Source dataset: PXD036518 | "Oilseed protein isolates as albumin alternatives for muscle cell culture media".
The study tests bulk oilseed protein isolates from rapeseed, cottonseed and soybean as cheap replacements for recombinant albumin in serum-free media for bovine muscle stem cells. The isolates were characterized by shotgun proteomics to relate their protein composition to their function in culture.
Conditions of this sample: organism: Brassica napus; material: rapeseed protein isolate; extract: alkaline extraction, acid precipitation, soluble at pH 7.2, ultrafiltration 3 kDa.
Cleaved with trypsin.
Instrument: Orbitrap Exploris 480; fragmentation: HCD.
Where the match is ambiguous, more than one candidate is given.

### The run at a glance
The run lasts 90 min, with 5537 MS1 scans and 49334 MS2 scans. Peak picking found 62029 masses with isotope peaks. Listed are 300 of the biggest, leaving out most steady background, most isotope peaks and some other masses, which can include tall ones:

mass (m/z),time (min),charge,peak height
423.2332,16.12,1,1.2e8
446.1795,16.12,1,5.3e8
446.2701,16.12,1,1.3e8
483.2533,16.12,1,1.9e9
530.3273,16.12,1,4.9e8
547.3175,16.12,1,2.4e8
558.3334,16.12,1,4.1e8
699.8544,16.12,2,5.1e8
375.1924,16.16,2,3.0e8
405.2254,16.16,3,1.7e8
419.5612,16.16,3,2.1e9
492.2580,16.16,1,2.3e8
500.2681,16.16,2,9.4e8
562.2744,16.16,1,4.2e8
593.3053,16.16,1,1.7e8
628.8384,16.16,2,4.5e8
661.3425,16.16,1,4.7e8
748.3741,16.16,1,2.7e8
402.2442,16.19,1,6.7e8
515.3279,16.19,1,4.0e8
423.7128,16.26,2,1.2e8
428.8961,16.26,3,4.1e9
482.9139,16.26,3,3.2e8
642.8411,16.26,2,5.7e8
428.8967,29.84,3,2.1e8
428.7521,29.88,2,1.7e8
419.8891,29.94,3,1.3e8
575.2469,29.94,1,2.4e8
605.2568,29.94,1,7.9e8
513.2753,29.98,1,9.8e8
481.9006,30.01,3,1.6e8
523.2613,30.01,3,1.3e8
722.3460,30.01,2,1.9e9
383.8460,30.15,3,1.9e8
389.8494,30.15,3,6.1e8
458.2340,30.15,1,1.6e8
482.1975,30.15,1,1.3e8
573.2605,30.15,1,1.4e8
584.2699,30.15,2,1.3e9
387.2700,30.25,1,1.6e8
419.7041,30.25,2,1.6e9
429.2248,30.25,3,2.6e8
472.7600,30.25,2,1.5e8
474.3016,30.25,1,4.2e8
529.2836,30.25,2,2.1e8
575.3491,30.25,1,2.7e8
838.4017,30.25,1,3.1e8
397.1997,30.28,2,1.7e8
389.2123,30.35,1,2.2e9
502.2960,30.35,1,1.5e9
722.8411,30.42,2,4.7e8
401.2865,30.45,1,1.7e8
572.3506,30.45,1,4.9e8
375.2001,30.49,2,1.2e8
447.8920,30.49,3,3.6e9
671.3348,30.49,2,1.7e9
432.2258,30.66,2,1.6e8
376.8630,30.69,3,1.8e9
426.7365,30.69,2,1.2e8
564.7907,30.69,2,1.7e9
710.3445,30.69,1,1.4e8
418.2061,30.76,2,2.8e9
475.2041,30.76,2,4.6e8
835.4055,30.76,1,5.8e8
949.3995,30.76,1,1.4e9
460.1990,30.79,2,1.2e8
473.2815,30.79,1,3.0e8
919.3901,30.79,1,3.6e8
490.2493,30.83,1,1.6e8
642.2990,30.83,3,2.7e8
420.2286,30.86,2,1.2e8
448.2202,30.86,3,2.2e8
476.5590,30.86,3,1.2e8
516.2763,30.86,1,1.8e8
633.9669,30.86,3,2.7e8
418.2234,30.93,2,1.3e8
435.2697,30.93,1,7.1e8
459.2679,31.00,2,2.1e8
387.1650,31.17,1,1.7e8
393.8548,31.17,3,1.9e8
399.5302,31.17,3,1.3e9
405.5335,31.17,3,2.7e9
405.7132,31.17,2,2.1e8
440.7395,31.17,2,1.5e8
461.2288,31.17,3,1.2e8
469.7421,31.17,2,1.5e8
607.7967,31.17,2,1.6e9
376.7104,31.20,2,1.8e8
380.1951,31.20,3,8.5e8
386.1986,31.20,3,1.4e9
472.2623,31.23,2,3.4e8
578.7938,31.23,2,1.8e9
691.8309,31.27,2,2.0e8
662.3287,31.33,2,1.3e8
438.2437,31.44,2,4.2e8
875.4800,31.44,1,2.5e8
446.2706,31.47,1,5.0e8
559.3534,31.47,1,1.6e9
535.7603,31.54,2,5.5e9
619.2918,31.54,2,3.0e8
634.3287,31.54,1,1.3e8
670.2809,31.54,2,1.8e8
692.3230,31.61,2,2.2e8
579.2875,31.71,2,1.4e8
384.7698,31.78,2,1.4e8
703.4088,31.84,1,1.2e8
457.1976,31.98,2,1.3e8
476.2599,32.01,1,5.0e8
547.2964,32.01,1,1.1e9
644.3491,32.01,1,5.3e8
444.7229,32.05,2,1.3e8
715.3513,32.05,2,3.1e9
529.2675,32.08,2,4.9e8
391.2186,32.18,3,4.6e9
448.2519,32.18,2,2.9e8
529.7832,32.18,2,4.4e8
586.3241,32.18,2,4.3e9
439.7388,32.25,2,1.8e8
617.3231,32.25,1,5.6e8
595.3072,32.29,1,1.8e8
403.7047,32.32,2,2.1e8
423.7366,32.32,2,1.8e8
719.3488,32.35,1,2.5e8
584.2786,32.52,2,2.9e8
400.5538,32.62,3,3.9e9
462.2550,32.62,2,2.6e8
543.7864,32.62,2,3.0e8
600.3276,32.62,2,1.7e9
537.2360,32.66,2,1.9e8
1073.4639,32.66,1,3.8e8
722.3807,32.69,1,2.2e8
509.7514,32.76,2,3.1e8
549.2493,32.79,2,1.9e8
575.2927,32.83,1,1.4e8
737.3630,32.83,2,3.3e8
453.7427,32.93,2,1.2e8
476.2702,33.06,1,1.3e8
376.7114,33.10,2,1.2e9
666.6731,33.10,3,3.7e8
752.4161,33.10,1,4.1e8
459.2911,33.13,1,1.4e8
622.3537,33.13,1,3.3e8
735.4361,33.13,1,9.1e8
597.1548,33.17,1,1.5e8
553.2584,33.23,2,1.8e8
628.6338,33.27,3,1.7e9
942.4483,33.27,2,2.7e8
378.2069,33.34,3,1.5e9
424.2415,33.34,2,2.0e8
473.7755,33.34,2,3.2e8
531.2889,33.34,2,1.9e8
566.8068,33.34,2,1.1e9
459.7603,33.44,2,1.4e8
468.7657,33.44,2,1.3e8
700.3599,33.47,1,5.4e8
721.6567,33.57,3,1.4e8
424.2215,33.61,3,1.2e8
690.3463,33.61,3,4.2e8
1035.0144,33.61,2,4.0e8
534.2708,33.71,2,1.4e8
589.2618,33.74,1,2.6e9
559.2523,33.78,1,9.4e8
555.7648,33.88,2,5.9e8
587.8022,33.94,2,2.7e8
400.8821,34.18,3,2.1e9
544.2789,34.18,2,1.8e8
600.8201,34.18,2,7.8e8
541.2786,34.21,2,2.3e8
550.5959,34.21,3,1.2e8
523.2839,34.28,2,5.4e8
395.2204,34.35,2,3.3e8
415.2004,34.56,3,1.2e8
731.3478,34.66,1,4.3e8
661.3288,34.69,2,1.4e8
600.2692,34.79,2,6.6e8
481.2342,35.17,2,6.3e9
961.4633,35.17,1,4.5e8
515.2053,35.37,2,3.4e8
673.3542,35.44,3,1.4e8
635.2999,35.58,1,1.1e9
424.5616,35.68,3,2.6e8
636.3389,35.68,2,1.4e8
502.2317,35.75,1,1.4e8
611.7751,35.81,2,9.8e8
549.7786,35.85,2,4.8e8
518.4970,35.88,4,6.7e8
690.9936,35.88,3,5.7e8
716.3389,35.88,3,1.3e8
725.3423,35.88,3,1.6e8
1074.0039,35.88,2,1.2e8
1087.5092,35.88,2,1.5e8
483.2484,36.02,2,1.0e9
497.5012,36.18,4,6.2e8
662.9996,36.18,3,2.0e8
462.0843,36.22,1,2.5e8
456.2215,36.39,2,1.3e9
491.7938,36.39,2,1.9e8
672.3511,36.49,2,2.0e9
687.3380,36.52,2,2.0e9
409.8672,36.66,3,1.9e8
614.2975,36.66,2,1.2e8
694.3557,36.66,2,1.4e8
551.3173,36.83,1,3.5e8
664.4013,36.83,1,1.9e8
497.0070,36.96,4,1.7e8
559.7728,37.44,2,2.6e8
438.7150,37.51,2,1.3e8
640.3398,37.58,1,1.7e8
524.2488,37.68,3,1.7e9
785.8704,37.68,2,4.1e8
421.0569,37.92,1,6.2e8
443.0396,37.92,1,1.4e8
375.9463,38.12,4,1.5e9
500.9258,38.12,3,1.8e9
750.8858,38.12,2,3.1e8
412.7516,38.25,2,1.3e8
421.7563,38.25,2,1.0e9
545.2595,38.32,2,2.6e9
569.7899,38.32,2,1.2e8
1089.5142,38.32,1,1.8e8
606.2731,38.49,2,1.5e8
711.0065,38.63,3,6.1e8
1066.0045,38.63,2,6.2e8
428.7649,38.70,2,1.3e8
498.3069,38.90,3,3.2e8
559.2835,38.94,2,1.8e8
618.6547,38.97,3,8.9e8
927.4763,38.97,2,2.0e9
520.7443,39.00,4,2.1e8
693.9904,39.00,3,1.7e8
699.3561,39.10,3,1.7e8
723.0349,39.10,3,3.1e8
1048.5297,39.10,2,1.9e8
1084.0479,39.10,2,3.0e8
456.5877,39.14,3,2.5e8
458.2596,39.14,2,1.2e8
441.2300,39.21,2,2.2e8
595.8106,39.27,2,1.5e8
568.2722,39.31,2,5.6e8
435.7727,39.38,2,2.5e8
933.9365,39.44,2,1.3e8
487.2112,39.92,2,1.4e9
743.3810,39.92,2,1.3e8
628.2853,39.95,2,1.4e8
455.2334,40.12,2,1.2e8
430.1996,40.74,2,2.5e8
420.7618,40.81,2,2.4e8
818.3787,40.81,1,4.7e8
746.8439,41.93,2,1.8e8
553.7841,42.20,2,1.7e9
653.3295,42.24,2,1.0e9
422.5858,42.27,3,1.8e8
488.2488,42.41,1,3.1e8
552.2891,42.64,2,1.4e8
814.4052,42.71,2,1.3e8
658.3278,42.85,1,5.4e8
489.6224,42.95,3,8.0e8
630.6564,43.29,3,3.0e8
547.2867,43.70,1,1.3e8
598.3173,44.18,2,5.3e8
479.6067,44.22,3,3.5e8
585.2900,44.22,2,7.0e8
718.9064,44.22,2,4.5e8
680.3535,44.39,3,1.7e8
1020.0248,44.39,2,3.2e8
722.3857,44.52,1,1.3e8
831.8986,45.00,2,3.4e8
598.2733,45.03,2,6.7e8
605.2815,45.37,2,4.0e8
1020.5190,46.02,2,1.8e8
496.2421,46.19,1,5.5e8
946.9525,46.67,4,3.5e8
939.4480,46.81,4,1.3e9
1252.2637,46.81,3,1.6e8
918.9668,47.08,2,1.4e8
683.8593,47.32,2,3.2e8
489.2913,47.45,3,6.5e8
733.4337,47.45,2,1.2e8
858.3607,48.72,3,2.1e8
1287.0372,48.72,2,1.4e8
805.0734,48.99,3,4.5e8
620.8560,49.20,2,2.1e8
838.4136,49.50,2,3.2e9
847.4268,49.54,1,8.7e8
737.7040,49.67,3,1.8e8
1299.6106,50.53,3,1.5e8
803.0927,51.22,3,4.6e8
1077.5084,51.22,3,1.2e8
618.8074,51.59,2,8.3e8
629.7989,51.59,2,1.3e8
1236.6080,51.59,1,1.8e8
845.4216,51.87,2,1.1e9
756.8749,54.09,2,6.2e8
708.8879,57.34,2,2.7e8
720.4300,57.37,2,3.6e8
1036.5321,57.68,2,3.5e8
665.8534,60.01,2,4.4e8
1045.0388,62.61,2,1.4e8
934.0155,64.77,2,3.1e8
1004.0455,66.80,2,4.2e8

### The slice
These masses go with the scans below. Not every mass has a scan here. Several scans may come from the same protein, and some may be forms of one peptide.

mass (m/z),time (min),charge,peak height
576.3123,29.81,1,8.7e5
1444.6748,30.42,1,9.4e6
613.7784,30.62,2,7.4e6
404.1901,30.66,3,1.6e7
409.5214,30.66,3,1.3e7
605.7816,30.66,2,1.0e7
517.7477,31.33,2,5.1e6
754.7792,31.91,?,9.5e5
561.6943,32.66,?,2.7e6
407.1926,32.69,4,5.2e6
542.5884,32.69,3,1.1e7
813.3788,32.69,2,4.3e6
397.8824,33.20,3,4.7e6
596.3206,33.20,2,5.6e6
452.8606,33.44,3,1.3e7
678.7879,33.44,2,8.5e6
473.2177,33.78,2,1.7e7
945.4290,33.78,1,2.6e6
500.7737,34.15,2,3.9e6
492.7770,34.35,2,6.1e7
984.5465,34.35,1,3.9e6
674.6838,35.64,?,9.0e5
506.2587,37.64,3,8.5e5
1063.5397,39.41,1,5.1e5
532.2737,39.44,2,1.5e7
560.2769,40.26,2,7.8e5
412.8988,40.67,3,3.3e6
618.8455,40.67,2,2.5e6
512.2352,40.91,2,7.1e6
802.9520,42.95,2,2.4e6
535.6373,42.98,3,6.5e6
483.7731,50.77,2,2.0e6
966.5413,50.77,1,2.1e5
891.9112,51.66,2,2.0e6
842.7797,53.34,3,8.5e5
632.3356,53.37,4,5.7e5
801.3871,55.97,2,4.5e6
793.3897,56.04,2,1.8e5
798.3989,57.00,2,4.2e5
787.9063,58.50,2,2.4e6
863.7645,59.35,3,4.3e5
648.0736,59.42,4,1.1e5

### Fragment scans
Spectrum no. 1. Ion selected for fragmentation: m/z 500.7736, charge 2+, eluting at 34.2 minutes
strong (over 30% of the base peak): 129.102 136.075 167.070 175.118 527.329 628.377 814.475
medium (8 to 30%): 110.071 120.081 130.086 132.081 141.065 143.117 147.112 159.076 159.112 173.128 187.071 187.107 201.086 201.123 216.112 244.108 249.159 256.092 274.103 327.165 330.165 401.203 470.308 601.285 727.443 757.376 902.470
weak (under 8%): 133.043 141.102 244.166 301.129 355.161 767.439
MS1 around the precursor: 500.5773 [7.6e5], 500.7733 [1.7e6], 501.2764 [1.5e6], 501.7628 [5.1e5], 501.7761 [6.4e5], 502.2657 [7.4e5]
Sequences that fit:
1) GESVTGPVVR (prob. 0.99)
Source protein: a variant or close relative of Protein disulfide-isomerase (HID58_081513, A0ABQ7Y7Y7)
Fragment matches:
175.118  y(1)
470.308  y(4)
527.329  y(5)
628.377  y(6)
727.443  y(7)
814.475  y(8)
187.071  b(2)
274.103  b(3)
256.092  b(3)-H2O
355.161  b(4)-H2O
159.076  a(2)
159.112  SV-CO internal
173.128  VT-CO internal
187.107  SV internal
201.123  VT internal

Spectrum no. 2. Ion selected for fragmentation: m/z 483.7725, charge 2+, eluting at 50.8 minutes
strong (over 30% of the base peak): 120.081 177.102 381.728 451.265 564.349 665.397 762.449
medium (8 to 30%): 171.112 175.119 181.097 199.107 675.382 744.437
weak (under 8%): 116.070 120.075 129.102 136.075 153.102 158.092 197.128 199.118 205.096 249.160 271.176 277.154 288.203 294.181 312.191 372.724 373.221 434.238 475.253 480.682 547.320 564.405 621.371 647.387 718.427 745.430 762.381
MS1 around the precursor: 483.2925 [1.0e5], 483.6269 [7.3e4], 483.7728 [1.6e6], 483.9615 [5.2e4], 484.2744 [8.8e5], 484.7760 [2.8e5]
Sequences that fit:
1) GFPTIYLR (prob. 0.99)
Source protein: a variant or close relative of Protein disulfide-isomerase (HID58_081513, A0ABQ7Y7Y7)
Fragment matches:
175.119  y(1)
288.203  y(2)
451.265  y(3)
564.349  y(4)
665.397  y(5)
762.449  y(6)
381.728  y(6)++
205.096  b(2)
158.092  y(1)-NH3
271.176  y(2)-NH3
434.238  y(3)-NH3
547.320  y(4)-NH3
647.387  y(5)-H2O
744.437  y(6)-H2O
372.724  y(6)-H2O++
177.102  a(2)
171.112  PT-CO internal
181.097  PT-H2O internal
199.107  PT internal
249.160  IY-CO internal
277.154  IY internal
294.181  PTI-H2O internal
312.191  PTI internal
475.253  PTIY internal
120.081  imm. F
136.075  imm. Y

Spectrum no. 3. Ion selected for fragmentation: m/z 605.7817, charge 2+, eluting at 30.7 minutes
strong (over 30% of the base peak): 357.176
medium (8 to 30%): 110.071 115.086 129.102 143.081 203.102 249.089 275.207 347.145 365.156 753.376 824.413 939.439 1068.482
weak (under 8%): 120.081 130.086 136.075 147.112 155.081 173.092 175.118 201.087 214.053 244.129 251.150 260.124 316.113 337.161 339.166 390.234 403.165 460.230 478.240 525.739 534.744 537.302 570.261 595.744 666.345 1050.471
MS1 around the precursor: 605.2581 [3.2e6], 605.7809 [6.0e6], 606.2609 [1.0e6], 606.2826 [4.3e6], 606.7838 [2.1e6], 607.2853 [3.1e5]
Sequences that fit:
1) AAEDASEFDKK (prob. 0.99)
Source protein: a variant or close relative of Protein disulfide-isomerase (HID58_081513, A0ABQ7Y7Y7)
Fragment matches:
147.112  y(1)
275.207  y(2)
390.234  y(3)
537.302  y(4)
666.345  y(5)
753.376  y(6)
824.413  y(7)
939.439  y(8)
1068.482  y(9)
534.744  y(9)++
570.261  y(10)++
143.081  b(2)
129.102  y(1)-H2O
130.086  y(1)-NH3
1050.471  y(9)-H2O
525.739  y(9)-H2O++
115.086  a(2)
244.129  a(3)
316.113  AED internal
120.081  imm. F

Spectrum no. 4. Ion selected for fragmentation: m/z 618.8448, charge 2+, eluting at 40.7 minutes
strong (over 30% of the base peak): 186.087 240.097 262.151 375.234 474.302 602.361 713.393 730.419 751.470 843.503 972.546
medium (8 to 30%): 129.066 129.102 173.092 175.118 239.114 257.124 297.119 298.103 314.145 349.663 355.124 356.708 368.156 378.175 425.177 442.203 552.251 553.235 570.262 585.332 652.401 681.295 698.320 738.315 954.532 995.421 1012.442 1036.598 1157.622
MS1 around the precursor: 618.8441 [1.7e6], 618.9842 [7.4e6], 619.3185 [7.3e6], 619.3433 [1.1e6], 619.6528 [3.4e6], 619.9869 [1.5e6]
Sequences that fit:
1) EADGIVTYLKK (prob. 0.90)
Source protein: Protein disulfide-isomerase (HID58_081513, A0ABQ7Y7Y7)
Fragment matches:
652.401  y(5)
751.470  y(6)
1036.598  y(9)
129.102  y(1)-H2O
298.103  b(3)-H2O
355.124  b(4)-H2O
173.092  a(2)

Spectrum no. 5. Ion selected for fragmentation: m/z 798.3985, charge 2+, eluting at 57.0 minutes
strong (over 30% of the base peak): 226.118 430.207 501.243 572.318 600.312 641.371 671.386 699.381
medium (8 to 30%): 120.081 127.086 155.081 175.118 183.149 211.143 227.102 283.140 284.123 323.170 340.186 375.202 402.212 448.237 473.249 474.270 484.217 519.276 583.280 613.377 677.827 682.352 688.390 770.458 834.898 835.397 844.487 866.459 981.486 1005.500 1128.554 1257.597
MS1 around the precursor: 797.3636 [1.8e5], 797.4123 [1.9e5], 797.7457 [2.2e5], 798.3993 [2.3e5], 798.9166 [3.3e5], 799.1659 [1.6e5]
Sequences that fit:
1) LAGPEFDSFLATAEK (prob. 0.99)
Source protein: a variant or close relative of Protein disulfide-isomerase (HID58_081513, A0ABQ7Y7Y7)
Fragment matches:
448.237  y(4)
519.276  y(5)
866.459  y(8)
981.486  y(9)
1128.554  y(10)
1257.597  y(11)
677.827  y(12)++
120.081  imm. F

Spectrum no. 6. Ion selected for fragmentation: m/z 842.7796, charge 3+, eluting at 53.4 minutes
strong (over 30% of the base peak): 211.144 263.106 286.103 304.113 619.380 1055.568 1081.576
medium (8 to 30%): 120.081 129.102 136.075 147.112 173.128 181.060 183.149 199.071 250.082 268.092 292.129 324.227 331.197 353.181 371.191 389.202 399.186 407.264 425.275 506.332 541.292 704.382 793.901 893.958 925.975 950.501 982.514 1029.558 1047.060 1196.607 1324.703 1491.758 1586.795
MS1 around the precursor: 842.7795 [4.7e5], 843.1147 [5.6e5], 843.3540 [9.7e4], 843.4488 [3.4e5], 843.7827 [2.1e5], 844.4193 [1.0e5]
Sequences that fit:
1) ESSIPLITVFDKDPNNHPYVIK (prob. 0.90)
Source protein: Protein disulfide-isomerase (HID58_081513, A0ABQ7Y7Y7)
Fragment matches:
147.112  y(1)
619.380  y(5)
1081.576  y(9)
541.292  y(9)++
1196.607  y(10)
1324.703  y(11)
1586.795  y(13)
793.901  y(13)++
893.958  y(15)++
950.501  y(16)++
1055.568  y(18)++
304.113  b(3)
129.102  y(1)-H2O
1047.060  y(18)-NH3++
199.071  b(2)-H2O
286.103  b(3)-H2O
399.186  b(4)-H2O
183.149  IP-CO internal
211.144  IP internal
324.227  IPL internal
425.275  PLIT internal
120.081  imm. F
136.075  imm. Y

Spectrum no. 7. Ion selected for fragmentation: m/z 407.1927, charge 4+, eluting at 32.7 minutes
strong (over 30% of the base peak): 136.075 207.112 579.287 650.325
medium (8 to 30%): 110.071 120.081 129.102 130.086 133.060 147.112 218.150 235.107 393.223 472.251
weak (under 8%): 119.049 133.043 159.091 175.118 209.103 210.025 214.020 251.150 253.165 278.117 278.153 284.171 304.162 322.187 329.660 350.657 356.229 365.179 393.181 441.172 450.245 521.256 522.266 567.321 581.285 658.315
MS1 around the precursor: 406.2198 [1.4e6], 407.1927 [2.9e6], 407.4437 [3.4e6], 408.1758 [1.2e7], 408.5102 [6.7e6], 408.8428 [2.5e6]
Sequences that fit:
1) LRSDYDFAHTSDAK (prob. 0.90)
Source protein: Protein disulfide-isomerase (HID58_081513, A0ABQ7Y7Y7)
Fragment matches:
147.112  y(1)
218.150  y(2)
521.256  y(5)
658.315  y(6)
329.660  y(6)++
365.179  y(7)++
472.251  b(4)
129.102  y(1)-H2O
130.086  y(1)-NH3
253.165  b(2)-NH3
209.103  AH internal
441.172  HTSD internal
110.071  imm. H
120.081  imm. F
136.075  imm. Y

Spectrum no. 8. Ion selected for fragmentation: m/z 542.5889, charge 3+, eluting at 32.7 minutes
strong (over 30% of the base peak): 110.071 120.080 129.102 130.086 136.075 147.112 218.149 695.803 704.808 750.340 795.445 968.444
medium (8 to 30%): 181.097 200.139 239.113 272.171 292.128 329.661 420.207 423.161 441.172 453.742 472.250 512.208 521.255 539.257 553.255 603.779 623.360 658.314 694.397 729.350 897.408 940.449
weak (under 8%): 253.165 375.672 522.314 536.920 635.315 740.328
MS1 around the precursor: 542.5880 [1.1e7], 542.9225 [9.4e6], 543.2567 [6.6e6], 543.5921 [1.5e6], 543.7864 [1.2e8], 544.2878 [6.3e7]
Same neutral mass as scan 7, at another charge and at about the same time. Shared peaks include that scan's b(4), y(1), y(2), y(5), y(6) and y(6)++.
Sequences that fit:
1) LRSDYDFAHTSDAK (prob. 0.99)
Source protein: Protein disulfide-isomerase (HID58_081513, A0ABQ7Y7Y7)
Fragment matches:
147.112  y(1)
218.149  y(2)
420.207  y(4)
521.255  y(5)
658.314  y(6)
329.661  y(6)++
729.350  y(7)
472.250  b(4)
635.315  b(5)
750.340  b(6)
375.672  b(6)++
897.408  b(7)
968.444  b(8)
553.255  b(9)++
603.779  b(10)++
704.808  b(12)++
740.328  b(13)++
129.102  y(1)-H2O
130.086  y(1)-NH3
200.139  y(2)-H2O
253.165  b(2)-NH3
695.803  b(12)-H2O++
940.449  a(8)
239.113  HT internal
441.172  HTSD internal
110.071  imm. H
120.080  imm. F
136.075  imm. Y

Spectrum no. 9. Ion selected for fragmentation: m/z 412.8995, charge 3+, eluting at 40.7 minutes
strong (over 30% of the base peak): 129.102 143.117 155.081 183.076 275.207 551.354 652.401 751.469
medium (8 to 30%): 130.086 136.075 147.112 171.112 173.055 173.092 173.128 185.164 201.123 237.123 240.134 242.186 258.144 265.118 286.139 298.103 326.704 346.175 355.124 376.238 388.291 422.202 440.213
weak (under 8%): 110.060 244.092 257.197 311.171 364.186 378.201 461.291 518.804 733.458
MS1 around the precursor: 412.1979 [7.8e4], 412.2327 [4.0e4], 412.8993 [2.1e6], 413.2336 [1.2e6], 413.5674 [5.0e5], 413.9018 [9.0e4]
Sequences that fit:
1) EADGIVTYLKK (prob. 0.99)
Source protein: Protein disulfide-isomerase (HID58_081513, A0ABQ7Y7Y7)
Fragment matches:
147.112  y(1)
275.207  y(2)
388.291  y(3)
551.354  y(4)
652.401  y(5)
326.704  y(5)++
751.469  y(6)
376.238  y(6)++
461.291  y(8)++
518.804  y(9)++
129.102  y(1)-H2O
130.086  y(1)-NH3
257.197  y(2)-H2O
733.458  y(6)-H2O
183.076  b(2)-H2O
298.103  b(3)-H2O
355.124  b(4)-H2O
173.092  a(2)
143.117  GI-CO internal
171.112  GI internal
173.055  DG internal
173.128  VT-CO internal
201.123  VT internal
237.123  TY-CO internal
242.186  LK internal
244.092  ADG internal
265.118  TY internal
286.139  DGI internal
346.175  VTY-H2O internal
364.186  VTY internal
378.201  TYL internal
136.075  imm. Y

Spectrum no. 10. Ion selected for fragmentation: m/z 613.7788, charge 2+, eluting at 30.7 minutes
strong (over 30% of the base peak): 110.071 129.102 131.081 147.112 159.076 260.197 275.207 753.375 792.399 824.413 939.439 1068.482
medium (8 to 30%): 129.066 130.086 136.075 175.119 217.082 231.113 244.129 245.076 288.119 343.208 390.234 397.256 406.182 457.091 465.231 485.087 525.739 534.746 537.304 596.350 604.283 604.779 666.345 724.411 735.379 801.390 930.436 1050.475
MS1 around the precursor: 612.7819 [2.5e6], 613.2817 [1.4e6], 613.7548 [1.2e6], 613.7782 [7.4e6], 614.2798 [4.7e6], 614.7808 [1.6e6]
Sequences that fit:
1) SAEDASEFDKK (prob. 0.99)
Source protein: Protein disulfide-isomerase (HID58_081513, A0ABQ7Y7Y7)
Fragment matches:
147.112  y(1)
275.207  y(2)
390.234  y(3)
537.304  y(4)
666.345  y(5)
753.375  y(6)
824.413  y(7)
939.439  y(8)
1068.482  y(9)
534.746  y(9)++
159.076  b(2)
288.119  b(3)
129.102  y(1)-H2O
130.086  y(1)-NH3
1050.475  y(9)-H2O
525.739  y(9)-H2O++
131.081  a(2)
604.779  precursor-H2O++
217.082  SE internal
244.129  DK internal
245.076  ED internal

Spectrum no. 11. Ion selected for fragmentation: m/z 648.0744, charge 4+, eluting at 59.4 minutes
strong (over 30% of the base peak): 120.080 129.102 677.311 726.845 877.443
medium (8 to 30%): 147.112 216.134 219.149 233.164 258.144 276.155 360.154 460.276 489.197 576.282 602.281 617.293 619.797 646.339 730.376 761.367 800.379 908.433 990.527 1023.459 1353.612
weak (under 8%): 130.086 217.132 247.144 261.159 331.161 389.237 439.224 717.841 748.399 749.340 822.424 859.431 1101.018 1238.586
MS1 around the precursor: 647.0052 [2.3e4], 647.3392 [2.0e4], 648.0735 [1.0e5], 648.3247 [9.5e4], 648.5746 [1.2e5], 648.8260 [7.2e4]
Sequences that fit:
1) LFKPFDELFVDSKDFDGEALEK (prob. 0.99)
Source protein: Protein disulfide-isomerase (HID58_081513, A0ABQ7Y7Y7)
Fragment matches:
147.112  y(1)
276.155  y(2)
389.237  y(3)
460.276  y(4)
646.339  y(6)
761.367  y(7)
908.433  y(8)
1023.459  y(9)
576.282  y(10)++
1238.586  y(11)
619.797  y(11)++
1353.612  y(12)
677.311  y(12)++
726.845  y(13)++
800.379  y(14)++
261.159  b(2)
748.399  b(6)
877.443  b(7)
439.224  b(7)++
990.527  b(8)
1101.018  b(19)++
129.102  y(1)-H2O
130.086  y(1)-NH3
258.144  y(2)-H2O
717.841  y(13)-H2O++
859.431  b(7)-H2O
233.164  a(2)
216.134  SK internal
219.149  FV-CO internal
247.144  FV internal
331.161  DSK internal
360.154  PFD internal
489.197  PFDE internal
602.281  PFDEL internal
120.080  imm. F

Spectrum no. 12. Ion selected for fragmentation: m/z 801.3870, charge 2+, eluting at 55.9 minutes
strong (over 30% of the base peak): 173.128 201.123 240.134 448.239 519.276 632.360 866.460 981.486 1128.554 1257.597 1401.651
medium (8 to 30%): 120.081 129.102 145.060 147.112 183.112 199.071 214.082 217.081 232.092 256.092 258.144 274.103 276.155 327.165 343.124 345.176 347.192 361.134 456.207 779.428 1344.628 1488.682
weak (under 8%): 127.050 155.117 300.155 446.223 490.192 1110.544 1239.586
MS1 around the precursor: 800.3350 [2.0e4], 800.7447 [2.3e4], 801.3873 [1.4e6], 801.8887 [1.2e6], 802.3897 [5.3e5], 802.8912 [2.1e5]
Sequences that fit:
1) LSGSEFDSFLATAEK (prob. 0.99)
Source protein: Protein disulfide-isomerase (HID58_081513, A0ABQ7Y7Y7)
Fragment matches:
147.112  y(1)
276.155  y(2)
347.192  y(3)
448.239  y(4)
519.276  y(5)
632.360  y(6)
779.428  y(7)
866.460  y(8)
981.486  y(9)
1128.554  y(10)
1257.597  y(11)
1344.628  y(12)
1401.651  y(13)
1488.682  y(14)
201.123  b(2)
258.144  b(3)
345.176  b(4)
129.102  y(1)-H2O
1110.544  y(10)-H2O
1239.586  y(11)-H2O
183.112  b(2)-H2O
240.134  b(3)-H2O
327.165  b(4)-H2O
456.207  b(5)-H2O
173.128  a(2)
127.050  SG-H2O internal
145.060  SG internal
199.071  SE-H2O internal
214.082  SGS-H2O internal
217.081  SE internal
232.092  SGS internal
256.092  GSE-H2O internal
274.103  GSE internal
361.134  SGSE internal
120.081  imm. F

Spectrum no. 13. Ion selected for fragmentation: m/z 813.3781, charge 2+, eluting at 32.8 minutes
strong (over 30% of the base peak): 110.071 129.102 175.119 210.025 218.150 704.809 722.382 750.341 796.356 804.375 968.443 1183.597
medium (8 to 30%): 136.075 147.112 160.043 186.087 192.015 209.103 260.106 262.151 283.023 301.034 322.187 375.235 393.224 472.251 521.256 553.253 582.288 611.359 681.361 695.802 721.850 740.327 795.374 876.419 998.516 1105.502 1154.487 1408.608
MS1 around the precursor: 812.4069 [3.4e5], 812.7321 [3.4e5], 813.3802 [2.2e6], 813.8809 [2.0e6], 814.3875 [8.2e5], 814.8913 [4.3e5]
Same neutral mass as scan 7, in a different charge state and at about the same time. Recurring here: that scan's b(4), y(1), y(2) and y(5).
Sequences that fit:
1) LRSDYDFAHTSDAK (prob. 0.90)
Source protein: Protein disulfide-isomerase (HID58_081513, A0ABQ7Y7Y7)
Fragment matches:
147.112  y(1)
218.150  y(2)
521.256  y(5)
876.419  y(8)
472.251  b(4)
750.341  b(6)
968.443  b(8)
1105.502  b(9)
553.253  b(9)++
1408.608  b(12)
704.809  b(12)++
740.327  b(13)++
129.102  y(1)-H2O
695.802  b(12)-H2O++
804.375  precursor-H2O++
110.071  imm. H
136.075  imm. Y

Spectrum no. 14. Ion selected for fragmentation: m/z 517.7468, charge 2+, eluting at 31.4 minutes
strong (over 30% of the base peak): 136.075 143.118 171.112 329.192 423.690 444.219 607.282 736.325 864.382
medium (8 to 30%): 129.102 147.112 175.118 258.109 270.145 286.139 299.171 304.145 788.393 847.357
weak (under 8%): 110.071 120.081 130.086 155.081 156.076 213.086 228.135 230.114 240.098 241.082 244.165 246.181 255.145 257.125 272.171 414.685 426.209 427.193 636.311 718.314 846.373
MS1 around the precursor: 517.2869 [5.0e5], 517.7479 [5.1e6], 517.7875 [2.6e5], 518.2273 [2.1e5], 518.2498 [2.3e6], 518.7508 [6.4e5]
Sequences that fit:
1) AVQEYN(deam)GPR (prob. 0.99)
Source protein: Protein disulfide-isomerase (HID58_081513, A0ABQ7Y7Y7)
Fragment matches:
175.118  y(1)
272.171  y(2)
329.192  y(3)
444.219  y(4)
607.282  y(5)
304.145  y(5)++
736.325  y(6)
864.382  y(7)
171.112  b(2)
299.171  b(3)
255.145  y(2)-NH3
426.209  y(4)-H2O
427.193  y(4)-NH3
718.314  y(6)-H2O
846.373  y(7)-H2O
847.357  y(7)-NH3
423.690  y(7)-H2O++
143.118  a(2)
155.081  GP internal
228.135  VQ internal
230.114  QE-CO internal
240.098  QE-H2O internal
258.109  QE internal
136.075  imm. Y

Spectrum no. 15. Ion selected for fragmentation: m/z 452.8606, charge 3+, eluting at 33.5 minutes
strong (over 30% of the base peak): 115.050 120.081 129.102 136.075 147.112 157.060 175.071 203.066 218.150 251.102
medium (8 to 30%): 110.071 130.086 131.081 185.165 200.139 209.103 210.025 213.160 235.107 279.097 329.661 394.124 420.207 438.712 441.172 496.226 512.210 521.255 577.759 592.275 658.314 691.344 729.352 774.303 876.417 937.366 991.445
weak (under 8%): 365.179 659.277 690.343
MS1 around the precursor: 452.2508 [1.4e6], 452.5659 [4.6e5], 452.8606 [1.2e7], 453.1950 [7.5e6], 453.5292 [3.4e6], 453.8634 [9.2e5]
Against scan 13, the neutral mass is about 269.18 Da lighter. Recurring here: scan 13's y(1), y(2), y(5) and y(8). Shifted by that mass: scan 13's b(4) to 203.066 (b(2) here).
Sequences that fit:
1) SDYDFAHTSDAK (prob. 0.99)
Source protein: Protein disulfide-isomerase (HID58_081513, A0ABQ7Y7Y7)
Fragment matches:
147.112  y(1)
218.150  y(2)
420.207  y(4)
521.255  y(5)
658.314  y(6)
329.661  y(6)++
729.352  y(7)
365.179  y(7)++
876.417  y(8)
438.712  y(8)++
991.445  y(9)
496.226  y(9)++
577.759  y(10)++
203.066  b(2)
937.366  b(8)
129.102  y(1)-H2O
130.086  y(1)-NH3
200.139  y(2)-H2O
175.071  a(2)
209.103  AH internal
251.102  DY-CO internal
279.097  DY internal
394.124  DYD internal
441.172  HTSD internal
110.071  imm. H
120.081  imm. F
136.075  imm. Y

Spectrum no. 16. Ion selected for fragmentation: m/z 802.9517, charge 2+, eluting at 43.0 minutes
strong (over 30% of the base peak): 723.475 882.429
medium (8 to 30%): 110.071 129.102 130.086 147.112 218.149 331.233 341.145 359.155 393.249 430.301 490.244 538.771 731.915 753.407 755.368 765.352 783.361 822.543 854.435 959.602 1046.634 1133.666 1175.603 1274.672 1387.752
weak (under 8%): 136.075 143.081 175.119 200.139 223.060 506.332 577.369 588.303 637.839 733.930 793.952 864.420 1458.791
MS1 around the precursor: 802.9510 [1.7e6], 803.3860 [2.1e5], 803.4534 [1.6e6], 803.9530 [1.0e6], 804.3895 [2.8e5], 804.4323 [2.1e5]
Sequences that fit:
1) AASELSSHVPPVVLAK (prob. 0.99)
Source protein: Protein disulfide-isomerase (HID58_081513, A0ABQ7Y7Y7)
Fragment matches:
147.112  y(1)
218.149  y(2)
331.233  y(3)
430.301  y(4)
723.475  y(7)
822.543  y(8)
959.602  y(9)
1046.634  y(10)
1133.666  y(11)
731.915  y(14)++
143.081  b(2)
359.155  b(4)
783.361  b(8)
882.429  b(9)
490.244  b(10)++
538.771  b(11)++
1175.603  b(12)
588.303  b(12)++
1274.672  b(13)
637.839  b(13)++
1387.752  b(14)
1458.791  b(15)
129.102  y(1)-H2O
130.086  y(1)-NH3
200.139  y(2)-H2O
341.145  b(4)-H2O
765.352  b(8)-H2O
864.420  b(9)-H2O
755.368  a(8)
854.435  a(9)
793.952  precursor-H2O++
393.249  VPPV internal
506.332  PPVVL internal
577.369  PPVVLA internal
110.071  imm. H

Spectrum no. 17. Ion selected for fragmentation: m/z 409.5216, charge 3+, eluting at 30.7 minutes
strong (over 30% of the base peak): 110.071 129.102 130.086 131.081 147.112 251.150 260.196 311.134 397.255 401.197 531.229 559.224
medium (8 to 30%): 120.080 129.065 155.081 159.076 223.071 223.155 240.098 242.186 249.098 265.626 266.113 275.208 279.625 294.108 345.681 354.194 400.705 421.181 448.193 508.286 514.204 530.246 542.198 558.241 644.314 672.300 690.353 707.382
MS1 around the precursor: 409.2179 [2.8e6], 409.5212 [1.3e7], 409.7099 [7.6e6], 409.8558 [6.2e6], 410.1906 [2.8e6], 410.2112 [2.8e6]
Same neutral mass as scan 10, in a different charge state and at about the same time. Recurring here: that scan's b(2), y(1) and y(2).
Sequences that fit:
1) SAEDASEFDKK (prob. 0.90)
Source protein: Protein disulfide-isomerase (HID58_081513, A0ABQ7Y7Y7)
Fragment matches:
147.112  y(1)
275.208  y(2)
159.076  b(2)
129.102  y(1)-H2O
130.086  y(1)-NH3
131.081  a(2)
120.080  imm. F

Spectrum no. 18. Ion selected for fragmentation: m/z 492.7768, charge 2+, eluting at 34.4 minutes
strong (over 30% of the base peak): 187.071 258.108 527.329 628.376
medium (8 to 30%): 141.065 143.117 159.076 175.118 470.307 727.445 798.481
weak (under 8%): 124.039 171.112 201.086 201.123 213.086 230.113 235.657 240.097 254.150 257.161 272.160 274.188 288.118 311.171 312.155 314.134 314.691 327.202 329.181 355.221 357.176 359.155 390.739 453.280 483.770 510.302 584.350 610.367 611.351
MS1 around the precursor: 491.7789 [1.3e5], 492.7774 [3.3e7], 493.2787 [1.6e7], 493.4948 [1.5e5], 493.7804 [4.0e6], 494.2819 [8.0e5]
Sequences that fit:
1) GEAVTGPVVR (prob. 0.99)
Source protein: Protein disulfide-isomerase (HID58_081513, A0ABQ7Y7Y7)
Fragment matches:
175.118  y(1)
274.188  y(2)
470.307  y(4)
527.329  y(5)
628.376  y(6)
314.691  y(6)++
727.445  y(7)
798.481  y(8)
187.071  b(2)
258.108  b(3)
357.176  b(4)
257.161  y(2)-NH3
453.280  y(4)-NH3
510.302  y(5)-NH3
610.367  y(6)-H2O
611.351  y(6)-NH3
355.221  y(7)-H2O++
390.739  y(8)-H2O++
240.097  b(3)-H2O
159.076  a(2)
230.113  a(3)
329.181  a(4)
483.770  precursor-H2O++
143.117  AV-CO internal
171.112  AV internal
201.086  EA internal
201.123  VT internal
254.150  GPV internal
272.160  AVT internal

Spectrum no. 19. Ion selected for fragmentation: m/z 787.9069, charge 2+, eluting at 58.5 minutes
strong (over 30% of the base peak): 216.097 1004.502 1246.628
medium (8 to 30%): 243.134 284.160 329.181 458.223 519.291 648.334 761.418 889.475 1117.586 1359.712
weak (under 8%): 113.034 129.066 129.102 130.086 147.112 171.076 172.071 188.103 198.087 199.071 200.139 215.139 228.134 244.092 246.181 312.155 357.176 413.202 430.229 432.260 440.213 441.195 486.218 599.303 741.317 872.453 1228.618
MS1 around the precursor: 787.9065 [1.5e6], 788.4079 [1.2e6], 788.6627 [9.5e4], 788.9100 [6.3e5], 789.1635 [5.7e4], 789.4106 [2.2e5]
Sequences that fit:
1) TNIEIDQIESWVK (prob. 0.99)
Source protein: Protein disulfide-isomerase (HID58_081513, A0ABQ7Y7Y7)
Fragment matches:
147.112  y(1)
246.181  y(2)
432.260  y(3)
519.291  y(4)
648.334  y(5)
761.418  y(6)
889.475  y(7)
1004.502  y(8)
1117.586  y(9)
1246.628  y(10)
1359.712  y(11)
216.097  b(2)
329.181  b(3)
458.223  b(4)
129.102  y(1)-H2O
130.086  y(1)-NH3
872.453  y(7)-NH3
1228.618  y(10)-H2O
198.087  b(2)-H2O
199.071  b(2)-NH3
312.155  b(3)-NH3
440.213  b(4)-H2O
441.195  b(4)-NH3
188.103  a(2)
430.229  a(4)
200.139  NI-CO internal
215.139  IE-CO internal
228.134  NI internal
243.134  IE internal
244.092  DQ internal
357.176  NIE internal
486.218  EIDQ internal

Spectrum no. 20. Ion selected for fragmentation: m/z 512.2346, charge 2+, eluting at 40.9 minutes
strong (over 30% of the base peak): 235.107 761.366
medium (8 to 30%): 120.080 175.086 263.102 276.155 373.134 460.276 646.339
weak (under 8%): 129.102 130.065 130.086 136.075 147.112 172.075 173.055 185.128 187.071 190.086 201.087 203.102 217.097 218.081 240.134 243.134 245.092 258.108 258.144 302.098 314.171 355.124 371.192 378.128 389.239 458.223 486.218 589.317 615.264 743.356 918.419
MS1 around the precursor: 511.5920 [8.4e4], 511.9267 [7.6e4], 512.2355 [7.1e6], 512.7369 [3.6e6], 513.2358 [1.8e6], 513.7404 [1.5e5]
Against scan 11, this peptide measures about 1565.81 Da lighter. The peaks in common include that scan's y(1), y(2), y(3), y(4), y(6) and y(7).
Sequences that fit:
1) DFDGEALEK (prob. 0.99)
Source protein: Protein disulfide-isomerase (HID58_081513, A0ABQ7Y7Y7)
Fragment matches:
147.112  y(1)
276.155  y(2)
389.239  y(3)
460.276  y(4)
589.317  y(5)
646.339  y(6)
761.366  y(7)
263.102  b(2)
378.128  b(3)
129.102  y(1)-H2O
130.086  y(1)-NH3
258.144  y(2)-H2O
743.356  y(7)-H2O
245.092  b(2)-H2O
235.107  a(2)
173.055  DG internal
185.128  AL internal
187.071  GE internal
201.087  EA internal
243.134  LE internal
258.108  GEA internal
302.098  DGE internal
314.171  EAL internal
371.192  GEAL internal
373.134  DGEA internal
120.080  imm. F

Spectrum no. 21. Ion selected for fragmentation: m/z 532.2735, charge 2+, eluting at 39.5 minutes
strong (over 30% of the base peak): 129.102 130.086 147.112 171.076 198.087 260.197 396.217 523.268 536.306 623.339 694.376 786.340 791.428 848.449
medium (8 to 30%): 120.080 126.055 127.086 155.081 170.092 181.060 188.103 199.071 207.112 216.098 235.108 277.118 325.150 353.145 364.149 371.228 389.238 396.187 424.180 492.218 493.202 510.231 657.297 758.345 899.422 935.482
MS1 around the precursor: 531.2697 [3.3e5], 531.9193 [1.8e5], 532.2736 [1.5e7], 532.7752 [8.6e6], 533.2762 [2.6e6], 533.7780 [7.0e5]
Sequences that fit:
1) QSGPASFEIK (prob. 0.99)
Source protein: Protein disulfide-isomerase (HID58_081513, A0ABQ7Y7Y7)
Fragment matches:
147.112  y(1)
260.197  y(2)
389.238  y(3)
536.306  y(4)
623.339  y(5)
694.376  y(6)
791.428  y(7)
396.217  y(7)++
848.449  y(8)
935.482  y(9)
216.098  b(2)
129.102  y(1)-H2O
130.086  y(1)-NH3
371.228  y(3)-H2O
198.087  b(2)-H2O
199.071  b(2)-NH3
353.145  b(4)-NH3
424.180  b(5)-NH3
510.231  b(6)-H2O
657.297  b(7)-H2O
786.340  b(8)-H2O
899.422  b(9)-H2O
188.103  a(2)
523.268  precursor-H2O++
127.086  GP-CO internal
155.081  GP internal
207.112  SF-CO internal
235.108  SF internal
277.118  FE internal
364.149  SFE internal
120.080  imm. F

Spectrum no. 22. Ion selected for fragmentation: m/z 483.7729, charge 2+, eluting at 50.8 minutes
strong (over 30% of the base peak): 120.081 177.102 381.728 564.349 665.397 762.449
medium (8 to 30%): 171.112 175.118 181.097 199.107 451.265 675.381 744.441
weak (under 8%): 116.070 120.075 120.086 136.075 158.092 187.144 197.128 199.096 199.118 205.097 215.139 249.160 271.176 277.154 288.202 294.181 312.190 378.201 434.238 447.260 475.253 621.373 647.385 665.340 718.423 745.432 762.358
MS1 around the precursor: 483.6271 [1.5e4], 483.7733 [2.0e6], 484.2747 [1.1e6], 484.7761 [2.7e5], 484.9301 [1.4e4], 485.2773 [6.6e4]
The same precursor as scan 2 and at about the same time. The peaks in common include that scan's b(2), y(1), y(2), y(3), y(4), y(5), y(6) and y(6)++.
Sequences that fit:
1) GFPTIYLR (prob. 0.98)
Source protein: a variant or close relative of Protein disulfide-isomerase (HID58_081513, A0ABQ7Y7Y7)
Fragment matches:
175.118  y(1)
288.202  y(2)
451.265  y(3)
564.349  y(4)
665.397  y(5)
762.449  y(6)
381.728  y(6)++
205.097  b(2)
158.092  y(1)-NH3
271.176  y(2)-NH3
434.238  y(3)-NH3
647.385  y(5)-H2O
744.441  y(6)-H2O
177.102  a(2)
171.112  PT-CO internal
181.097  PT-H2O internal
187.144  TI-CO internal
197.128  TI-H2O internal
199.107  PT internal
215.139  TI internal
249.160  IY-CO internal
277.154  IY internal
294.181  PTI-H2O internal
312.190  PTI internal
378.201  TIY internal
475.253  PTIY internal
120.081  imm. F
136.075  imm. Y

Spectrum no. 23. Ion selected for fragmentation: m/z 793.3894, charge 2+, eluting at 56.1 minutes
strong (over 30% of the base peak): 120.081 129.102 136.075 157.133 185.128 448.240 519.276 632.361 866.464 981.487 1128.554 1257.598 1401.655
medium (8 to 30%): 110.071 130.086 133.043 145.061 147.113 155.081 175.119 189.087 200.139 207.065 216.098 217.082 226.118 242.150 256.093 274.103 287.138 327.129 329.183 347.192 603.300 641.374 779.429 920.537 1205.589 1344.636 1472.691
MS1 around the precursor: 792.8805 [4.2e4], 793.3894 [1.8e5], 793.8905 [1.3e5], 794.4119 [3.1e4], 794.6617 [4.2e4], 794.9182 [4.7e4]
Sequences that fit:
1) LAGSEFDSFLATAEK (prob. 0.99)
Source protein: a variant or close relative of Protein disulfide-isomerase (HID58_081513, A0ABQ7Y7Y7)
Fragment matches:
147.113  y(1)
347.192  y(3)
448.240  y(4)
519.276  y(5)
632.361  y(6)
779.429  y(7)
866.464  y(8)
981.487  y(9)
1128.554  y(10)
1257.598  y(11)
1344.636  y(12)
1401.655  y(13)
1472.691  y(14)
185.128  b(2)
242.150  b(3)
329.183  b(4)
129.102  y(1)-H2O
130.086  y(1)-NH3
157.133  a(2)
145.061  GS internal
189.087  SE-CO internal
216.098  AGS internal
217.082  SE internal
256.093  GSE-H2O internal
274.103  GSE internal
120.081  imm. F

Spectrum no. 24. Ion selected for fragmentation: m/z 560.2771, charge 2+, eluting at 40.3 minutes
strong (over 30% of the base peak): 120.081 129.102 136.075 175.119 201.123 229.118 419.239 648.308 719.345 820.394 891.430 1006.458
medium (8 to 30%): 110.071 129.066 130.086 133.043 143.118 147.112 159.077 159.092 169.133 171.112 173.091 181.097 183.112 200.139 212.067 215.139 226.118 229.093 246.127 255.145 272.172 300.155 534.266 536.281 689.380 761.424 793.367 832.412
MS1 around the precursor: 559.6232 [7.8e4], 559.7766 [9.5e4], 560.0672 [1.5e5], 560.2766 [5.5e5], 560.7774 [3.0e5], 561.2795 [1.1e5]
Sequences that fit:
1) LDATANDFPR (prob. 0.99)
Source protein: a variant or close relative of Protein disulfide-isomerase (HID58_081513, A0ABQ7Y7Y7)
Fragment matches:
175.119  y(1)
272.172  y(2)
419.239  y(3)
534.266  y(4)
648.308  y(5)
719.345  y(6)
820.394  y(7)
891.430  y(8)
1006.458  y(9)
229.118  b(2)
300.155  b(3)
255.145  y(2)-NH3
201.123  a(2)
173.091  AT internal
120.081  imm. F

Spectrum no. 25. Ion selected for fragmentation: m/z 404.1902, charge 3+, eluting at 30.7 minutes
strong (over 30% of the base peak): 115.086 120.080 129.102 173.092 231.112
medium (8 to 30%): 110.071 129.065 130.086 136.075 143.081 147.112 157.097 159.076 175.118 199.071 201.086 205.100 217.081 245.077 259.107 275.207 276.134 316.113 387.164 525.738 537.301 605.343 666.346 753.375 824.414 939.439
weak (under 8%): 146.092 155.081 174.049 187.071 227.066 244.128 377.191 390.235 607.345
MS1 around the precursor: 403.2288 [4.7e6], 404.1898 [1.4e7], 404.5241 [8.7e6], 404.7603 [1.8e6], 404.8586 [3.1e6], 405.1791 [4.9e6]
Same neutral mass as scan 3, at another charge and at about the same time. Recurring here: that scan's y(1), y(2), y(3), y(4), y(5), y(6), y(7) and y(8).
Sequences that fit:
1) AAEDASEFDKK (prob. 0.99)
Source protein: a variant or close relative of Protein disulfide-isomerase (HID58_081513, A0ABQ7Y7Y7)
Fragment matches:
147.112  y(1)
275.207  y(2)
390.235  y(3)
537.301  y(4)
666.346  y(5)
753.375  y(6)
377.191  y(6)++
824.414  y(7)
939.439  y(8)
143.081  b(2)
129.102  y(1)-H2O
130.086  y(1)-NH3
525.738  y(9)-H2O++
115.086  a(2)
244.128  a(3)
316.113  AED internal
120.080  imm. F

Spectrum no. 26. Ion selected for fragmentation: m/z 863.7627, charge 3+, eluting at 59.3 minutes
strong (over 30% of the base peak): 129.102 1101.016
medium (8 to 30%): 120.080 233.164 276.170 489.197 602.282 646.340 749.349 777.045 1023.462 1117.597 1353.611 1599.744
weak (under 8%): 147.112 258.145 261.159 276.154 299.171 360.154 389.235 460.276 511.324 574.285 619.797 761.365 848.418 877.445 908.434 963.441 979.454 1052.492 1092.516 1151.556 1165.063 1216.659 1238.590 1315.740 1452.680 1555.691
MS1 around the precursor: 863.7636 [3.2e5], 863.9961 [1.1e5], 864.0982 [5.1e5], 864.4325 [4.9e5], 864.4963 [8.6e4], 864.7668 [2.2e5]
Same neutral mass as scan 11, in a different charge state and at about the same time. Shared peaks include scan 11's y(4), y(6), y(7), y(8), y(9), y(11), y(11)++ and y(12).
Sequences that fit:
1) LFKPFDELFVDSKDFDGEALEK (prob. 0.99)
Source protein: Protein disulfide-isomerase (HID58_081513, A0ABQ7Y7Y7)
Fragment matches:
147.112  y(1)
276.154  y(2)
389.235  y(3)
460.276  y(4)
646.340  y(6)
761.365  y(7)
908.434  y(8)
1023.462  y(9)
1151.556  y(10)
1238.590  y(11)
619.797  y(11)++
1353.611  y(12)
1452.680  y(13)
1599.744  y(14)
1052.492  y(18)++
1165.063  y(20)++
777.045  y(20)+++
261.159  b(2)
877.445  b(7)
1101.016  b(19)++
129.102  y(1)-H2O
258.145  y(2)-H2O
1092.516  b(19)-NH3++
233.164  a(2)
276.170  FK internal
360.154  PFD internal
489.197  PFDE internal
602.282  PFDEL internal
749.349  PFDELF internal
120.080  imm. F

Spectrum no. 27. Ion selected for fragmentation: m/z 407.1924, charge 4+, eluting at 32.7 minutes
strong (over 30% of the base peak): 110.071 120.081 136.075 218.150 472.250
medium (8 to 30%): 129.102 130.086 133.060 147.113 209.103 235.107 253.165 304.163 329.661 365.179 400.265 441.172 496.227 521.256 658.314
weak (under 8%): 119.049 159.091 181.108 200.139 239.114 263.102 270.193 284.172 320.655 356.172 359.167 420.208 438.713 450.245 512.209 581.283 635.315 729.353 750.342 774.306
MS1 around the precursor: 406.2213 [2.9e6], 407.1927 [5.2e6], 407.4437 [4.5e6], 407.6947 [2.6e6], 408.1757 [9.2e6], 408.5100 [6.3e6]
The same neutral mass as scan 13, at another charge and at about the same time. Shared peaks include that scan's b(4), b(6), y(1), y(2) and y(5).
Sequences that fit:
1) LRSDYDFAHTSDAK (prob. 0.99)
Source protein: Protein disulfide-isomerase (HID58_081513, A0ABQ7Y7Y7)
Fragment matches:
147.113  y(1)
218.150  y(2)
420.208  y(4)
521.256  y(5)
658.314  y(6)
329.661  y(6)++
729.353  y(7)
365.179  y(7)++
438.713  y(8)++
496.227  y(9)++
270.193  b(2)
472.250  b(4)
635.315  b(5)
750.342  b(6)
129.102  y(1)-H2O
130.086  y(1)-NH3
200.139  y(2)-H2O
320.655  y(6)-H2O++
356.172  y(7)-H2O++
253.165  b(2)-NH3
181.108  AH-CO internal
209.103  AH internal
235.107  DF-CO internal
239.114  HT internal
263.102  DF internal
359.167  RSD internal
441.172  HTSD internal
110.071  imm. H
120.081  imm. F
136.075  imm. Y

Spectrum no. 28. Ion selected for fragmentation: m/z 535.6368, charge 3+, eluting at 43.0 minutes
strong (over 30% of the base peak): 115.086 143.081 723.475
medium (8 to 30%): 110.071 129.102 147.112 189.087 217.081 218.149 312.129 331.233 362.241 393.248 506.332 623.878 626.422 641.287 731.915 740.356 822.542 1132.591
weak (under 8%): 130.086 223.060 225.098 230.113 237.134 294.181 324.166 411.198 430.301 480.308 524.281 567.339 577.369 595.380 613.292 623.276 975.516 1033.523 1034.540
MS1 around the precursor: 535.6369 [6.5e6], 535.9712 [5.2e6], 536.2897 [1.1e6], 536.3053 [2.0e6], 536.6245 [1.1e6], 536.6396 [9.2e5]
Same neutral mass as scan 16, in a different charge state and at about the same time. Recurring here: that scan's b(2), y(1), y(2), y(3), y(4), y(7), y(8) and y(14)++.
Sequences that fit:
1) AASELSSHVPPVVLAK (prob. 0.99)
Source protein: Protein disulfide-isomerase (HID58_081513, A0ABQ7Y7Y7)
Fragment matches:
147.112  y(1)
218.149  y(2)
331.233  y(3)
430.301  y(4)
626.422  y(6)
723.475  y(7)
362.241  y(7)++
822.542  y(8)
480.308  y(9)++
567.339  y(11)++
623.878  y(12)++
731.915  y(14)++
143.081  b(2)
230.113  b(3)
129.102  y(1)-H2O
130.086  y(1)-NH3
115.086  a(2)
189.087  SE-CO internal
217.081  SE internal
225.098  SH internal
237.134  HV internal
294.181  VPP internal
312.129  SSH internal
324.166  SHV internal
393.248  VPPV internal
411.198  SSHV internal
506.332  PPVVL internal
577.369  PPVVLA internal
110.071  imm. H

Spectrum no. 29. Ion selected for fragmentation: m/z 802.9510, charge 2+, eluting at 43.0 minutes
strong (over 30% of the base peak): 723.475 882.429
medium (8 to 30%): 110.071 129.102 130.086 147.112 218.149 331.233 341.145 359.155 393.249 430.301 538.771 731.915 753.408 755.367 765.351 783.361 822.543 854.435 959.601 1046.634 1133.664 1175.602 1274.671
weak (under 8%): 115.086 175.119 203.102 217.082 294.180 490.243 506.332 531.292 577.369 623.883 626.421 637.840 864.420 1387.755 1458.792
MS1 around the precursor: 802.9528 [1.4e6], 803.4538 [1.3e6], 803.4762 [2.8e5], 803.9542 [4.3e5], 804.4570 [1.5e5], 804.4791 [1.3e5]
Same neutral mass as scan 28, at another charge and at about the same time. Shared peaks include scan 28's y(2), y(3), y(4), y(6), y(7), y(8), y(12)++ and y(14)++.
Sequences that fit:
1) AASELSSHVPPVVLAK (prob. 0.99)
Source protein: Protein disulfide-isomerase (HID58_081513, A0ABQ7Y7Y7)
Fragment matches:
147.112  y(1)
218.149  y(2)
331.233  y(3)
430.301  y(4)
626.421  y(6)
723.475  y(7)
822.543  y(8)
959.601  y(9)
1046.634  y(10)
1133.664  y(11)
623.883  y(12)++
731.915  y(14)++
359.155  b(4)
783.361  b(8)
882.429  b(9)
490.243  b(10)++
538.771  b(11)++
1175.602  b(12)
1274.671  b(13)
637.840  b(13)++
1387.755  b(14)
1458.792  b(15)
129.102  y(1)-H2O
130.086  y(1)-NH3
341.145  b(4)-H2O
765.351  b(8)-H2O
864.420  b(9)-H2O
115.086  a(2)
755.367  a(8)
854.435  a(9)
217.082  SE internal
294.180  VPP internal
393.249  VPPV internal
506.332  PPVVL internal
577.369  PPVVLA internal
110.071  imm. H

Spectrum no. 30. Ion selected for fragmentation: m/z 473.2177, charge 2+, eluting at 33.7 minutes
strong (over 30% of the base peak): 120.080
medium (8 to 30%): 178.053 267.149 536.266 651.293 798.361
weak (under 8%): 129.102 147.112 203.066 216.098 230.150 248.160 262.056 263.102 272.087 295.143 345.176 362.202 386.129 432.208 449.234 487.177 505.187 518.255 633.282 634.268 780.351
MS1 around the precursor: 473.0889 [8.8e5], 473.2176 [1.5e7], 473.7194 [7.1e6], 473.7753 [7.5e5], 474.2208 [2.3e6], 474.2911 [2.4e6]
Sequences that fit:
1) FFDSSNTK (prob. 0.99)
Source protein: Protein disulfide-isomerase (HID58_081513, A0ABQ7Y7Y7)
Fragment matches:
147.112  y(1)
248.160  y(2)
362.202  y(3)
449.234  y(4)
536.266  y(5)
651.293  y(6)
798.361  y(7)
295.143  b(2)
129.102  y(1)-H2O
230.150  y(2)-H2O
345.176  y(3)-NH3
432.208  y(4)-NH3
518.255  y(5)-H2O
633.282  y(6)-H2O
634.268  y(6)-NH3
780.351  y(7)-H2O
267.149  a(2)
203.066  DS internal
216.098  NT internal
263.102  FD internal
120.080  imm. F

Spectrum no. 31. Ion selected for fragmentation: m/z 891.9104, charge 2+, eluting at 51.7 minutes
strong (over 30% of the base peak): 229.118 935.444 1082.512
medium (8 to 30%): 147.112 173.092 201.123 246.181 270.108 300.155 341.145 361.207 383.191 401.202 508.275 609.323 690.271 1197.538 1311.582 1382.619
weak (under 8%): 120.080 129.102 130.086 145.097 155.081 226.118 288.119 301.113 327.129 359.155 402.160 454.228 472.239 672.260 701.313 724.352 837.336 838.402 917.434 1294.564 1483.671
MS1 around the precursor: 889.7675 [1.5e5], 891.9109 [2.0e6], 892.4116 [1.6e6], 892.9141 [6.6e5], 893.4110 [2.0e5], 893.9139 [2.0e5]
Sequences that fit:
1) LDATANDFPNDTFDVK (prob. 0.99)
Source protein: a variant or close relative of Protein disulfide-isomerase (HID58_081513, A0ABQ7Y7Y7)
Fragment matches:
147.112  y(1)
246.181  y(2)
361.207  y(3)
508.275  y(4)
609.323  y(5)
724.352  y(6)
935.444  y(8)
1082.512  y(9)
1197.538  y(10)
1311.582  y(11)
1382.619  y(12)
1483.671  y(13)
229.118  b(2)
300.155  b(3)
401.202  b(4)
472.239  b(5)
701.313  b(7)
129.102  y(1)-H2O
130.086  y(1)-NH3
917.434  y(8)-H2O
1294.564  y(11)-NH3
383.191  b(4)-H2O
454.228  b(5)-H2O
201.123  a(2)
145.097  AT-CO internal
155.081  AT-H2O internal
173.092  AT internal
270.108  DAT-H2O internal
288.119  DAT internal
301.113  AND internal
327.129  PND internal
359.155  DATA internal
402.160  TAND internal
690.271  PNDTFD internal
120.080  imm. F

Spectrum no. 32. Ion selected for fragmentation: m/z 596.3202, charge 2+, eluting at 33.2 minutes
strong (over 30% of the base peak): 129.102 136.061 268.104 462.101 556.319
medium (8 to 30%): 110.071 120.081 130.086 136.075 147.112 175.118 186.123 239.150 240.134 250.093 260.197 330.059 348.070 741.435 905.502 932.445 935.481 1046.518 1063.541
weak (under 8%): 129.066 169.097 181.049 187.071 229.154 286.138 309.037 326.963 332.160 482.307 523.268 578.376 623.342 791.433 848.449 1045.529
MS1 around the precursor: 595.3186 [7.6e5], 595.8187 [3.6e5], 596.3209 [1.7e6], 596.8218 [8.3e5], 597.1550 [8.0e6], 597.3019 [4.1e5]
Relative to scan 21, this peptide measures about 128.09 Da heavier. Recurring here: that scan's y(1), y(2), y(5), y(7), y(8) and y(9).
Sequences that fit:
1) KQSGPASFEIK (prob. 0.99)
Source protein: Protein disulfide-isomerase (HID58_081513, A0ABQ7Y7Y7)
Fragment matches:
147.112  y(1)
260.197  y(2)
623.342  y(5)
791.433  y(7)
848.449  y(8)
935.481  y(9)
1063.541  y(10)
932.445  b(9)
1045.529  b(10)
523.268  b(10)++
129.102  y(1)-H2O
130.086  y(1)-NH3
1046.518  y(10)-NH3
239.150  b(2)-H2O
240.134  b(2)-NH3
120.081  imm. F

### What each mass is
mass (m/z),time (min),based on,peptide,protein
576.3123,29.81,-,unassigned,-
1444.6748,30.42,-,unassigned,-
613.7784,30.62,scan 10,SAEDASEFDKK,Protein disulfide-isomerase (A0ABQ7Y7Y7)
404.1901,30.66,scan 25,AAEDASEFDKK,a variant or close relative of Protein disulfide-isomerase (A0ABQ7Y7Y7)
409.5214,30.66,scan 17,SAEDASEFDKK,Protein disulfide-isomerase (A0ABQ7Y7Y7)
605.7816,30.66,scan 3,AAEDASEFDKK,a variant or close relative of Protein disulfide-isomerase (A0ABQ7Y7Y7)
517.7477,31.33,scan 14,AVQEYN(deam)GPR,Protein disulfide-isomerase (A0ABQ7Y7Y7)
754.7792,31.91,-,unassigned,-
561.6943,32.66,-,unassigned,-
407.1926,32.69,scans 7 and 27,LRSDYDFAHTSDAK,Protein disulfide-isomerase (A0ABQ7Y7Y7)
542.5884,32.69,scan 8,LRSDYDFAHTSDAK,Protein disulfide-isomerase (A0ABQ7Y7Y7)
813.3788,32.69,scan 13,LRSDYDFAHTSDAK,Protein disulfide-isomerase (A0ABQ7Y7Y7)
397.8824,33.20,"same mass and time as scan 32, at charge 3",KQSGPASFEIK,Protein disulfide-isomerase (A0ABQ7Y7Y7)
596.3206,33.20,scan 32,KQSGPASFEIK,Protein disulfide-isomerase (A0ABQ7Y7Y7)
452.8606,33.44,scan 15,SDYDFAHTSDAK,Protein disulfide-isomerase (A0ABQ7Y7Y7)
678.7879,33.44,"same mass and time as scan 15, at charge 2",SDYDFAHTSDAK,Protein disulfide-isomerase (A0ABQ7Y7Y7)
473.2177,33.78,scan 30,FFDSSNTK,Protein disulfide-isomerase (A0ABQ7Y7Y7)
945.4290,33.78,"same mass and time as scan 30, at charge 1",FFDSSNTK,Protein disulfide-isomerase (A0ABQ7Y7Y7)
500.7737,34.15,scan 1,GESVTGPVVR,a variant or close relative of Protein disulfide-isomerase (A0ABQ7Y7Y7)
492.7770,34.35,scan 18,GEAVTGPVVR,Protein disulfide-isomerase (A0ABQ7Y7Y7)
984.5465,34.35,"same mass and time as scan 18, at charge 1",GEAVTGPVVR,Protein disulfide-isomerase (A0ABQ7Y7Y7)
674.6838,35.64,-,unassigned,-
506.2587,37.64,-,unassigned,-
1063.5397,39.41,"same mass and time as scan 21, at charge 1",QSGPASFEIK,Protein disulfide-isomerase (A0ABQ7Y7Y7)
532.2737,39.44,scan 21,QSGPASFEIK,Protein disulfide-isomerase (A0ABQ7Y7Y7)
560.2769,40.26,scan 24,LDATANDFPR,a variant or close relative of Protein disulfide-isomerase (A0ABQ7Y7Y7)
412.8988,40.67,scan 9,EADGIVTYLKK,Protein disulfide-isomerase (A0ABQ7Y7Y7)
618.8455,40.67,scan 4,EADGIVTYLKK,Protein disulfide-isomerase (A0ABQ7Y7Y7)
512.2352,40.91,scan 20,DFDGEALEK,Protein disulfide-isomerase (A0ABQ7Y7Y7)
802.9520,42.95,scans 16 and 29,AASELSSHVPPVVLAK,Protein disulfide-isomerase (A0ABQ7Y7Y7)
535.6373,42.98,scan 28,AASELSSHVPPVVLAK,Protein disulfide-isomerase (A0ABQ7Y7Y7)
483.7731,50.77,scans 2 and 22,GFPTIYLR,a variant or close relative of Protein disulfide-isomerase (A0ABQ7Y7Y7)
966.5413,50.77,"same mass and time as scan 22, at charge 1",GFPTIYLR,a variant or close relative of Protein disulfide-isomerase (A0ABQ7Y7Y7)
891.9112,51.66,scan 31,LDATANDFPNDTFDVK,a variant or close relative of Protein disulfide-isomerase (A0ABQ7Y7Y7)
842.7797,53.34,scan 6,ESSIPLITVFDKDPNNHPYVIK,Protein disulfide-isomerase (A0ABQ7Y7Y7)
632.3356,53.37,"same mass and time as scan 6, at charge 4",ESSIPLITVFDKDPNNHPYVIK,Protein disulfide-isomerase (A0ABQ7Y7Y7)
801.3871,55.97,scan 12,LSGSEFDSFLATAEK,Protein disulfide-isomerase (A0ABQ7Y7Y7)
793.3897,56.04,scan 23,LAGSEFDSFLATAEK,a variant or close relative of Protein disulfide-isomerase (A0ABQ7Y7Y7)
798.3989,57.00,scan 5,LAGPEFDSFLATAEK,a variant or close relative of Protein disulfide-isomerase (A0ABQ7Y7Y7)
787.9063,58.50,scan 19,TNIEIDQIESWVK,Protein disulfide-isomerase (A0ABQ7Y7Y7)
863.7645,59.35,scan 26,LFKPFDELFVDSKDFDGEALEK,Protein disulfide-isomerase (A0ABQ7Y7Y7)
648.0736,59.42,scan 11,LFKPFDELFVDSKDFDGEALEK,Protein disulfide-isomerase (A0ABQ7Y7Y7)

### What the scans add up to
- Scans 1, 2, 3, 4, 5, 6, 7, 8, 9, 10, 11, 12, 13, 14, 15, 16, 17, 18, 19, 20, 21, 22, 23, 24, 25, 26, 27, 28, 29, 30, 31 and 32: 22 peptides of Protein disulfide-isomerase (HID58_081513, A0ABQ7Y7Y7) or of its close relatives.